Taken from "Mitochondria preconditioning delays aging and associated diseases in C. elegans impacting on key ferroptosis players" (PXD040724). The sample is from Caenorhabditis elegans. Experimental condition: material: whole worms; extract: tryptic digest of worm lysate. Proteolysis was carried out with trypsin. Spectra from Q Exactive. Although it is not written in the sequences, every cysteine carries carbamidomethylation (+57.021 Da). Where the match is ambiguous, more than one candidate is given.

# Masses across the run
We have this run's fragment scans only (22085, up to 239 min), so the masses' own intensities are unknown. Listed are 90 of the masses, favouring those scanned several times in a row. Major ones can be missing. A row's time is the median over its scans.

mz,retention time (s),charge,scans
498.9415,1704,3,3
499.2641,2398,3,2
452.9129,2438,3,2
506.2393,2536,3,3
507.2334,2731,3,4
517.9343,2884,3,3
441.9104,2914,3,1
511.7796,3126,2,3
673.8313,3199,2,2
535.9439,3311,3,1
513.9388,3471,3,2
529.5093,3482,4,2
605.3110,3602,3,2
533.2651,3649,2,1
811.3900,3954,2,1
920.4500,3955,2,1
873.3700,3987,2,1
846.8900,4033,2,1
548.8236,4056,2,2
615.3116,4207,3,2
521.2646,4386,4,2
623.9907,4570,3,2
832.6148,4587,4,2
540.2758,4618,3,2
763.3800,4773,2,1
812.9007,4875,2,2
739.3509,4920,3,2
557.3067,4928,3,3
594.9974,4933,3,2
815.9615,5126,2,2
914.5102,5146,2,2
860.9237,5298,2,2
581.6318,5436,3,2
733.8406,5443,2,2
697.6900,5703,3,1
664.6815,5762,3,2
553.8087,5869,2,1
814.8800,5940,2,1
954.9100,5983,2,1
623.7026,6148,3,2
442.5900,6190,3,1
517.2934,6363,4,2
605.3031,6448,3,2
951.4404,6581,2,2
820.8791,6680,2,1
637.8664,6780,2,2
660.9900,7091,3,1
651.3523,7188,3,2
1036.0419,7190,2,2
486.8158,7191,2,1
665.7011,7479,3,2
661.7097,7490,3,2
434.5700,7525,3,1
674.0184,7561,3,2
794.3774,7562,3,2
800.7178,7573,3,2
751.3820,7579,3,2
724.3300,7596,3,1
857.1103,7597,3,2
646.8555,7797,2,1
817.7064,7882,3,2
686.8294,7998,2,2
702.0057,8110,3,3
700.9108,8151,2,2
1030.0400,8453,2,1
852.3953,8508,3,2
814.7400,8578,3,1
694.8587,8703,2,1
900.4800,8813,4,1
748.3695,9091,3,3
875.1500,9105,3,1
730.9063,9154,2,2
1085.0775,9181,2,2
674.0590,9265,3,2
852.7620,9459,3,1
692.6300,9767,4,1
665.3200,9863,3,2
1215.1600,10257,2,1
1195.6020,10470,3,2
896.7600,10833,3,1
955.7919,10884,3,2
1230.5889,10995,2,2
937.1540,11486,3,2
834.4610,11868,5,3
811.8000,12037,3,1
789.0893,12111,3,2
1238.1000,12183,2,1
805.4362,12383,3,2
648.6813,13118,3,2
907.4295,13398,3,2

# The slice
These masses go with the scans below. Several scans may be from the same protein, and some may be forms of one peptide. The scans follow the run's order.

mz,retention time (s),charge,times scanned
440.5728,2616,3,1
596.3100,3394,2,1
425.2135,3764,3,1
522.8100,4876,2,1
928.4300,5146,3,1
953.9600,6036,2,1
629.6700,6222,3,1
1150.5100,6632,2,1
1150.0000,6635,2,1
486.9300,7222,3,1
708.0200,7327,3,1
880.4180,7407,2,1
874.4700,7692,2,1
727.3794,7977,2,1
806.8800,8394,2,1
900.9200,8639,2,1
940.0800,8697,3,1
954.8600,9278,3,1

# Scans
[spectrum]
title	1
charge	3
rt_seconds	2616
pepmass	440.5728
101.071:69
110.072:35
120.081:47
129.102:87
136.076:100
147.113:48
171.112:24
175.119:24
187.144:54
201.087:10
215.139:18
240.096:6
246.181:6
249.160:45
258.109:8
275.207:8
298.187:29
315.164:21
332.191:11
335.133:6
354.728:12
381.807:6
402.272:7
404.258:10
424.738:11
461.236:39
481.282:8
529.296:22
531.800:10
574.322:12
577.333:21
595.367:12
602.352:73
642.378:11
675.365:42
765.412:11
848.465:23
Leading candidate: GAETITETIEKK
Probability correct: 0.99
Source protein: Probable NADH dehydrogenase [ubiquinone] flavoprotein 2, mitochondrial (nduv-2, Q20719)
Ion assignments: 147.113 (y1 +K), 275.207 (y2 +K), 404.258 (y3 +E), 848.465 (y7), 424.738 (y7++), 481.282 (y8++ +I), 531.800 (y9++ +T), 258.109 (b3 +GAE), 129.102 (y1-H2O), 240.096 (b3-H2O), 101.071 (a2)
Likely also present: KLAESITIEQGK (3+), giving 332.191 (y3), 461.236 (y4), 529.296 (b5), 574.322 (y5), 642.378 (b6), 675.365 (y6)

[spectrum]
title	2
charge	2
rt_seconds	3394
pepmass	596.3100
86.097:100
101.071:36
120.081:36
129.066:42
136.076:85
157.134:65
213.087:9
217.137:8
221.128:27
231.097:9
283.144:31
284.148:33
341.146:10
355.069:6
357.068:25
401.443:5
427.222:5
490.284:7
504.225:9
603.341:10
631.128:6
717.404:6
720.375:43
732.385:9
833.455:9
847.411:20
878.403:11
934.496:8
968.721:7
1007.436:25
Leading candidate: GAETITETIEK
Probability correct: 0.99
Source protein: Probable NADH dehydrogenase [ubiquinone] flavoprotein 2, mitochondrial (nduv-2, Q20719)
Ion assignments: 490.284 (y4), 720.375 (y6 +TE), 833.455 (y7 +I), 934.496 (y8 +T), 129.066 (b2 +GA), 341.146 (b4-H2O), 101.071 (a2), 86.097 (imm(L/I))

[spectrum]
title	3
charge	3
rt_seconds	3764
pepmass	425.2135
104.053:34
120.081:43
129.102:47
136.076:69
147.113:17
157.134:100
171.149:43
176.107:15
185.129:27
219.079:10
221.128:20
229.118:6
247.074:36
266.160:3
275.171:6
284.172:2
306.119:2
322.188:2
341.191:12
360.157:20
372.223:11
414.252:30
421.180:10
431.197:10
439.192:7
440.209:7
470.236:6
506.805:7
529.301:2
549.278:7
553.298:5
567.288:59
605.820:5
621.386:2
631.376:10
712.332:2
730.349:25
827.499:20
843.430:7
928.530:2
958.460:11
Leading candidate: AIMDIYPEGHK
Probability correct: 0.99
Source protein: Probable NADH dehydrogenase [ubiquinone] flavoprotein 2, mitochondrial (nduv-2, Q20719)
Ion assignments: 147.113 (y1 +K), 284.172 (y2 +H), 341.191 (y3 +G), 470.236 (y4 +E), 567.288 (y5 +P), 730.349 (y6 +Y), 843.430 (y7 +I), 958.460 (y8 +D), 185.129 (b2 +AI), 431.197 (b4 +MD), 129.102 (y1-H2O), 266.160 (y2-H2O), 549.278 (y5-H2O), 712.332 (y6-H2O), 157.134 (a2), 219.079 (internal-MD-CO), 229.118 (internal-DI), 247.074 (internal-MD), 360.157 (internal-IMD), 421.180 (internal-PEGH), 104.053 (imm(M)), 136.076 (imm(Y))

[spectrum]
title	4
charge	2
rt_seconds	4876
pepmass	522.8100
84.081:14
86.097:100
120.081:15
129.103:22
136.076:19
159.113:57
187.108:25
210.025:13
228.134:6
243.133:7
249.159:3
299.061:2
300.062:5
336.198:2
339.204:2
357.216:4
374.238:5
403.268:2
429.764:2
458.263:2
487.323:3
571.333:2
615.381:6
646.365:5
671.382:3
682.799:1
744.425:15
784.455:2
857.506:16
Leading candidate: SVIEQLNLK with an M+1 precursor
Probability correct: 0.90
Ion assignments: 374.238 (y3 +NLK), 487.323 (y4 +L), 615.381 (y5 +Q), 744.425 (y6 +E), 857.506 (y7 +I), 187.108 (b2 +SV), 129.103 (y1-H2O), 357.216 (y3-NH3), 159.113 (a2), 228.134 (internal-LN), 243.133 (internal-IE), 84.081 (imm(K-NH3)), 86.097 (imm(L/I))

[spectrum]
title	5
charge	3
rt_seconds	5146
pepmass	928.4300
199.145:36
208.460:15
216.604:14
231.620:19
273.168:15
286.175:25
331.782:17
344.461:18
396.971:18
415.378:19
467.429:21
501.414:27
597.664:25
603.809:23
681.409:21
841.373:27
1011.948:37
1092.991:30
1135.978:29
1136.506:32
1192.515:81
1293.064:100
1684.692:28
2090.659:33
Leading candidate: VVSLNSCLEVCAGNPTCAGANYNRR with an M+1 precursor
Probability correct: 0.30
Other possibilities: VVSLN[Deamidated]SCLEVCAGNPTCAGANYNRR - 0.15; VVSLNSCLEVCAGNPTCAGAN[Deamidated]YNRR - 0.05; VVSLNSCLEVCAGNPTCAGANYN[Deamidated]RR - 0.05
Either deamidation, or the instrument picked a heavier isotope.
Source protein: NOmpA Homolog (Drosophila nompA: no mechanoreceptor potential A) (noah-1, Q8T3B7), if the peptide is right
Ion assignments (best match): 841.373 (y15++), 1011.948 (y18++ +LEV), 1192.515 (y21++ +NSC), 199.145 (b2 +VV), 286.175 (b3 +S)

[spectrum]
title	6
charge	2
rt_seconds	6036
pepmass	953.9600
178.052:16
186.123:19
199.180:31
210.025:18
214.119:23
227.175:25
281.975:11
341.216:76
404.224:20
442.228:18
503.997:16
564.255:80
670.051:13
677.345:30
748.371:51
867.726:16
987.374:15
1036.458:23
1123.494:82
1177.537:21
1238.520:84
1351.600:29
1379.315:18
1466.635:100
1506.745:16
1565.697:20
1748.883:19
Leading candidate: IINVDLDSCQALCTQR with an M+1 precursor
Probability correct: 0.99
Source protein: NOmpA Homolog (Drosophila nompA: no mechanoreceptor potential A) (noah-1, Q8T3B7)
Ion assignments: 404.224 (y3 +TQR), 564.255 (y4 +C), 677.345 (y5 +L), 748.371 (y6 +A), 1036.458 (y8 +CQ), 1123.494 (y9 +S), 1238.520 (y10 +D), 1351.600 (y11 +L), 1466.635 (y12 +D), 1565.697 (y13 +V), 227.175 (b2 +II), 341.216 (b3 +N), 199.180 (a2), 186.123 (internal-NV-CO), 214.119 (internal-NV), 442.228 (internal-INVD)

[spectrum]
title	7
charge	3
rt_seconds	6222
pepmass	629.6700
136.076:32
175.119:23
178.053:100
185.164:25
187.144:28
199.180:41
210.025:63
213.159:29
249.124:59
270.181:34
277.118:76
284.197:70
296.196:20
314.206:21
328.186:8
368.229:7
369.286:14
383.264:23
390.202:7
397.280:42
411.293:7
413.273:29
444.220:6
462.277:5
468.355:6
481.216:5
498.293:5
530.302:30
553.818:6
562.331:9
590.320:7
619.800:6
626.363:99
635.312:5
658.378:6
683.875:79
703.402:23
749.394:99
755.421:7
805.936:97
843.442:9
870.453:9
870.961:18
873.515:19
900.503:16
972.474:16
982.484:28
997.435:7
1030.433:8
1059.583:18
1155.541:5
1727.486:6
Leading candidate: FEIMDGAPVRGESIPIR
Probability correct: 0.90
Source protein: Vacuolar protein sorting-associated protein 26 (vps-26, O01258)
Ion assignments: 175.119 (y1 +R), 562.331 (y10++), 626.363 (y12++ +GA), 683.875 (y13++ +D), 749.394 (y14++ +M), 805.936 (y15++ +I), 870.453 (y16++ +E), 277.118 (b2 +FE), 390.202 (b3 +I), 368.229 (y3-NH3), 553.818 (y10-NH3++), 249.124 (a2), 870.961 (y16++ M+1)

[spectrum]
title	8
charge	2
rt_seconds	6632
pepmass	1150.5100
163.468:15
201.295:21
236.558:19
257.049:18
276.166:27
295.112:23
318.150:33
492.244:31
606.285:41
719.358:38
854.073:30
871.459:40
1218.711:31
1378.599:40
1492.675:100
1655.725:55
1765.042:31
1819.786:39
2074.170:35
Leading candidate: SVMYYYNEQECILNSETR with an M+1 precursor
Probability correct: 0.90
Source protein: NOmpA Homolog (Drosophila nompA: no mechanoreceptor potential A) (noah-1, Q8T3B7)
Ion assignments: 276.166 (y2 +TR), 492.244 (y4 +SE), 606.285 (y5 +N), 719.358 (y6 +L), 1492.675 (y12), 1655.725 (y13 +Y), 318.150 (b3 +SVM), 295.112 (internal-MY)

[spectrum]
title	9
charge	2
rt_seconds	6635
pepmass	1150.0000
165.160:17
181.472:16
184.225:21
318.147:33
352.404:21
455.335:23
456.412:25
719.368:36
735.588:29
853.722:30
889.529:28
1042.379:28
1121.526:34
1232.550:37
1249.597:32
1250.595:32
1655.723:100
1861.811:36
Leading candidate: SVMYYYNEQECILNSETR
Probability correct: 0.90
Source protein: NOmpA Homolog (Drosophila nompA: no mechanoreceptor potential A) (noah-1, Q8T3B7)
Ion assignments: 719.368 (y6), 1121.526 (y9 +ECI), 1249.597 (y10 +Q), 1655.723 (y13 +YNE), 318.147 (b3 +SVM), 1232.550 (y10-NH3), 1250.595 (y10 M+1)

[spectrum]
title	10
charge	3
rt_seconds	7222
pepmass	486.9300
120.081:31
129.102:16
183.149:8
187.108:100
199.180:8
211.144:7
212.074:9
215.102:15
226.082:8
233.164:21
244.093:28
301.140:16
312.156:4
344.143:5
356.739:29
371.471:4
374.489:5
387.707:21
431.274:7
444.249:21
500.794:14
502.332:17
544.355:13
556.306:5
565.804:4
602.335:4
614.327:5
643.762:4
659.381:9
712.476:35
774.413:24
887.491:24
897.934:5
Leading candidate: DVNEILDDLKAGR with an M+1 precursor
Probability correct: 0.95
Source protein: Probable NADH dehydrogenase [ubiquinone] flavoprotein 2, mitochondrial (nduv-2, Q20719)
Ion assignments: 431.274 (y4), 544.355 (y5 +L), 659.381 (y6 +D), 774.413 (y7 +D), 387.707 (y7++), 887.491 (y8 +L), 444.249 (y8++), 500.794 (y9++ +I), 215.102 (b2 +DV), 556.306 (y10-H2O++), 187.108 (a2), 226.082 (internal-NE-H2O), 244.093 (internal-NE), 344.143 (internal-LDD)

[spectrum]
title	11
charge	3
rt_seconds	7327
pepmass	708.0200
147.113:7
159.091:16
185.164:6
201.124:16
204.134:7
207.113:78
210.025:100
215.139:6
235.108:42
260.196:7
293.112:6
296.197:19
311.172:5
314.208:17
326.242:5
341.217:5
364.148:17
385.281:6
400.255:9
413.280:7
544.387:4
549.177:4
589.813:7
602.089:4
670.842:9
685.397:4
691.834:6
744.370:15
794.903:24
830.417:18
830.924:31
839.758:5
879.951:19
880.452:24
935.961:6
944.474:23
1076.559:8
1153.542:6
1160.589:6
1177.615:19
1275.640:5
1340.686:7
Leading candidate: AYEVATFYTMFNRQPVGK
Probability correct: 0.99
Source protein: Probable NADH dehydrogenase [ubiquinone] flavoprotein 2, mitochondrial (nduv-2, Q20719)
Ion assignments: 147.113 (y1 +K), 204.134 (y2 +G), 400.255 (y4 +PV), 1076.559 (y9), 1177.615 (y10 +T), 1340.686 (y11 +Y), 670.842 (y11++), 744.370 (y12++ +F), 794.903 (y13++ +T), 830.417 (y14++ +A), 879.951 (y15++ +V), 944.474 (y16++ +E), 235.108 (b2 +AY), 364.148 (b3 +E), 1160.589 (y10-NH3), 935.961 (y16-NH3++), 207.113 (a2), 293.112 (internal-YE), 830.924 (y14++ M+1), 880.452 (y15++ M+1)

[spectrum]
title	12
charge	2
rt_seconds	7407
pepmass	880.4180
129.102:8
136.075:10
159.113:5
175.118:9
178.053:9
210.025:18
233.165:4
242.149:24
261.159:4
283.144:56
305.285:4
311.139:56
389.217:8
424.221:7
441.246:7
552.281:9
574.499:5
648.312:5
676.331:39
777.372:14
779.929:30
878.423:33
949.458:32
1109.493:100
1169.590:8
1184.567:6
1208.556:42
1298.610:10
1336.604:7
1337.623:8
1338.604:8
Leading candidate: YFLQVCATTPCMLR
Probability correct: 0.99
Source protein: Probable NADH dehydrogenase [ubiquinone] flavoprotein 2, mitochondrial (nduv-2, Q20719)
Ion assignments: 175.118 (y1 +R), 676.331 (y5), 777.372 (y6 +T), 878.423 (y7 +T), 949.458 (y8 +A), 1109.493 (y9 +C), 1208.556 (y10 +V), 1336.604 (y11 +Q), 311.139 (b2 +YF), 424.221 (b3 +L), 552.281 (b4 +Q), 283.144 (a2), 233.165 (internal-FL-CO), 242.149 (internal-LQ), 261.159 (internal-FL), 389.217 (internal-FLQ), 136.075 (imm(Y))

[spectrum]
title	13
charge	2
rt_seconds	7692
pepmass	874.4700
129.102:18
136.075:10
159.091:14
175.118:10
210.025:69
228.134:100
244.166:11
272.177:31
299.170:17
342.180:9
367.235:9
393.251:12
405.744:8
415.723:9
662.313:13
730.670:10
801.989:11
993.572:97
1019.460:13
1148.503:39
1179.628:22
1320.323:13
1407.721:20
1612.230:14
Leading candidate: VQINNGEPFSGVIFVK
Probability correct: 0.90
Source protein: NOmpA Homolog (Drosophila nompA: no mechanoreceptor potential A) (noah-1, Q8T3B7)
Ion assignments: 393.251 (y3 +FVK), 993.572 (y9), 1179.628 (y11 +GE), 1407.721 (y13 +NN), 228.134 (b2 +VQ), 129.102 (y1-H2O)

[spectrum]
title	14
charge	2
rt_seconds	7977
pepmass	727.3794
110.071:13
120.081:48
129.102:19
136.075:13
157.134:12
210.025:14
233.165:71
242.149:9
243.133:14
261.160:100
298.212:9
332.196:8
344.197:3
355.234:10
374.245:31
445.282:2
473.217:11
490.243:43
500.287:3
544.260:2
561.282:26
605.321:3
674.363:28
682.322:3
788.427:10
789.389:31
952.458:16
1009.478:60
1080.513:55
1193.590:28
Leading candidate: LFLAGYDLAPSMR
Probability correct: 0.99
Source protein: Vacuolar protein sorting-associated protein 26 (vps-26, O01258)
Ion assignments: 490.243 (y4), 561.282 (y5 +A), 674.363 (y6 +L), 789.389 (y7 +D), 952.458 (y8 +Y), 1009.478 (y9 +G), 1080.513 (y10 +A), 1193.590 (y11 +L), 261.160 (b2 +LF), 374.245 (b3 +L), 445.282 (b4 +A), 473.217 (y4-NH3), 544.260 (y5-NH3), 233.165 (a2), 242.149 (internal-LAG), 332.196 (internal-FLA), 120.081 (imm(F)), 136.075 (imm(Y))

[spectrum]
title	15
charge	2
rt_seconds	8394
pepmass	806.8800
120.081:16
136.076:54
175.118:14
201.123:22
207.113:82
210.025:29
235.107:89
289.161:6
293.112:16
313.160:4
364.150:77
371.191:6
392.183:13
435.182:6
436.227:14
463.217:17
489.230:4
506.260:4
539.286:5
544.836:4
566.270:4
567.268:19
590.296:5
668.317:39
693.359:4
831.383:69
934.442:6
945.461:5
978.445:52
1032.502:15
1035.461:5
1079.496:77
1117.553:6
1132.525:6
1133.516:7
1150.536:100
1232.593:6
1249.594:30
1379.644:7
Compared with scan 11, this peptide measures about 509.29 Da lighter. Shared peaks include scan 11's b2 and b3. Moved by the same mass: scan 11's y9 to 567.268 (y4 here), y10 to 668.317 (y5 here), y11 to 831.383 (y6 here).
Leading candidate: AYEVATFYTMFNR
Probability correct: 0.99
Source protein: Probable NADH dehydrogenase [ubiquinone] flavoprotein 2, mitochondrial (nduv-2, Q20719)
Ion assignments: 175.118 (y1 +R), 289.161 (y2 +N), 436.227 (y3 +F), 567.268 (y4 +M), 668.317 (y5 +T), 831.383 (y6 +Y), 978.445 (y7 +F), 1079.496 (y8 +T), 1150.536 (y9 +A), 1249.594 (y10 +V), 235.107 (b2 +AY), 364.150 (b3 +E), 463.217 (b4 +V), 1132.525 (y9-H2O), 1133.516 (y9-NH3), 207.113 (a2), 293.112 (internal-YE), 392.183 (internal-YEV), 120.081 (imm(F)), 136.076 (imm(Y))

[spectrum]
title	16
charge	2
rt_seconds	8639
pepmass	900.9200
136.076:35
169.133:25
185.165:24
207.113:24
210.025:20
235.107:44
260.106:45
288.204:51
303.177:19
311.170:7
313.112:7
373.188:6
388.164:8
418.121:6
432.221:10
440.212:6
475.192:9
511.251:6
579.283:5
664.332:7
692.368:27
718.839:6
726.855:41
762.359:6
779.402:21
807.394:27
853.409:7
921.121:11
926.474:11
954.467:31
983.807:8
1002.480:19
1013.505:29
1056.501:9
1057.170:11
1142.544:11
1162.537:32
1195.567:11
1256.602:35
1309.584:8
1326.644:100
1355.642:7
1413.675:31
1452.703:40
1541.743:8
Leading candidate: VCQSPFQFDLFEQR
Probability correct: 0.99
Source protein: NOmpA Homolog (Drosophila nompA: no mechanoreceptor potential A) (noah-1, Q8T3B7)
Ion assignments: 303.177 (y2 +QR), 432.221 (y3 +E), 579.283 (y4 +F), 692.368 (y5 +L), 807.394 (y6 +D), 954.467 (y7 +F), 1326.644 (y10 +PFQ), 1413.675 (y11 +S), 1541.743 (y12 +Q), 260.106 (b2 +VC), 388.164 (b3 +Q), 475.192 (b4 +S), 762.359 (y12-H2O++), 373.188 (internal-PFQ)

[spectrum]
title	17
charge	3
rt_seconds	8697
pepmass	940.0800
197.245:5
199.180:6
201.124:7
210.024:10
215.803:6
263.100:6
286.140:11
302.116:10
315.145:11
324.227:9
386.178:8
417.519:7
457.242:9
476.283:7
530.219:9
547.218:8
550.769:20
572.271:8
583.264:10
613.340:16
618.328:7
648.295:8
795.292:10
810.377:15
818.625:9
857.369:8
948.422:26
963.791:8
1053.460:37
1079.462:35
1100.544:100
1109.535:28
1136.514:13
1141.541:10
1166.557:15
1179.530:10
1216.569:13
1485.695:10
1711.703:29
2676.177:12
Leading candidate: LGDCTLFDAIDDDAEINEHTDFYK with an M+1 precursor
Probability correct: 0.90
Source protein: NOmpA Homolog (Drosophila nompA: no mechanoreceptor potential A) (noah-1, Q8T3B7)
Ion assignments: 457.242 (y3 +FYK), 572.271 (y4 +D), 810.377 (y6 +HT), 1053.460 (y8 +NE), 1166.557 (y9 +I), 648.295 (y10++ +E), 1711.703 (y14), 948.422 (y16++ +AI), 1079.462 (y18++ +FD), 286.140 (b3 +LGD), 547.218 (b5 +CT)

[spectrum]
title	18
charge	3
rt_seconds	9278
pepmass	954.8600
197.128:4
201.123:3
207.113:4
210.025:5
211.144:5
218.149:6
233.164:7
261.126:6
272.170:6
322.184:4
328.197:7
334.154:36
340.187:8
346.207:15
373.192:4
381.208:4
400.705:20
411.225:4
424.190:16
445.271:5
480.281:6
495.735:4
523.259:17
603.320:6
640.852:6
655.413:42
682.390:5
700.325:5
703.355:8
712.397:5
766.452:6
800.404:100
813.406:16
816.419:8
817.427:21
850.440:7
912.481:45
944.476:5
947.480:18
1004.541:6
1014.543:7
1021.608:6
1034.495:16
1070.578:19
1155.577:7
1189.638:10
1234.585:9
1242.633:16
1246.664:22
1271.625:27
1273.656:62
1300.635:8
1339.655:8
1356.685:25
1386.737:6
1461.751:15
Leading candidate: GKIELGNPVLMQLLNGDGTEQPLVQAK
Probability correct: 0.90
Source protein: NOmpA Homolog (Drosophila nompA: no mechanoreceptor potential A) (noah-1, Q8T3B7)
Ion assignments: 218.149 (y2 +AK), 346.207 (y3 +Q), 445.271 (y4 +V), 655.413 (y6 +PL), 1070.578 (y10), 1242.633 (y12 +GD), 1356.685 (y13 +N), 712.397 (b7), 1021.608 (b10 +PVL), 640.852 (b12++ +MQ), 201.123 (y2-NH3), 328.197 (y3-H2O), 766.452 (y7-NH3), 1339.655 (y13-NH3), 912.481 (y17-H2O++), 1273.656 (y24-H2O++), 411.225 (b4-NH3), 682.390 (internal-PVLMQL)

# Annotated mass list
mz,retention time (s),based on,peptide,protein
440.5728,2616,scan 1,GAETITETIEKK,nduv-2
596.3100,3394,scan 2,GAETITETIEK,nduv-2
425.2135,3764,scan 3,AIMDIYPEGHK,nduv-2
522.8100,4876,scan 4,SVIEQLNLK with an M+1 precursor,-
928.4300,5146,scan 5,VVSLNSCLEVCAGNPTCAGANYNRR with an M+1 precursor (only a guess),"noah-1, if the peptide is right"
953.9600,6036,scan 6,IINVDLDSCQALCTQR with an M+1 precursor,noah-1
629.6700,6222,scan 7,FEIMDGAPVRGESIPIR,vps-26
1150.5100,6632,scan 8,SVMYYYNEQECILNSETR with an M+1 precursor,noah-1
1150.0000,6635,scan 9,SVMYYYNEQECILNSETR,noah-1
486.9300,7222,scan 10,DVNEILDDLKAGR with an M+1 precursor,nduv-2
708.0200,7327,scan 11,AYEVATFYTMFNRQPVGK,nduv-2
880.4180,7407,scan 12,YFLQVCATTPCMLR,nduv-2
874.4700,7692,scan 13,VQINNGEPFSGVIFVK,noah-1
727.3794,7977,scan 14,LFLAGYDLAPSMR,vps-26
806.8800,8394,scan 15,AYEVATFYTMFNR,nduv-2
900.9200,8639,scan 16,VCQSPFQFDLFEQR,noah-1
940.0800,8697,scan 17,LGDCTLFDAIDDDAEINEHTDFYK with an M+1 precursor,noah-1
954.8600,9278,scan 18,GKIELGNPVLMQLLNGDGTEQPLVQAK,noah-1

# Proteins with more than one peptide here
- Scans 1, 2, 3, 10, 11, 12 and 15: 7 peptides of Probable NADH dehydrogenase [ubiquinone] flavoprotein 2, mitochondrial (nduv-2, Q20719). These scans cover residues 54-64, 101-144 and 189-201 of its 239 residues.
- Scans 6, 8, 9, 13, 16, 17 and 18: 6 peptides of NOmpA Homolog (Drosophila nompA: no mechanoreceptor potential A) (noah-1, Q8T3B7). These scans cover residues 103-116, 218-233, 340-357, 537-560, 647-662 and 803-829 of its 1052 residues. Scan 5 may belong here too.
- Scans 7 and 14: 2 peptides of Vacuolar protein sorting-associated protein 26 (vps-26, O01258). These scans cover residues 232-261 of its 356 residues.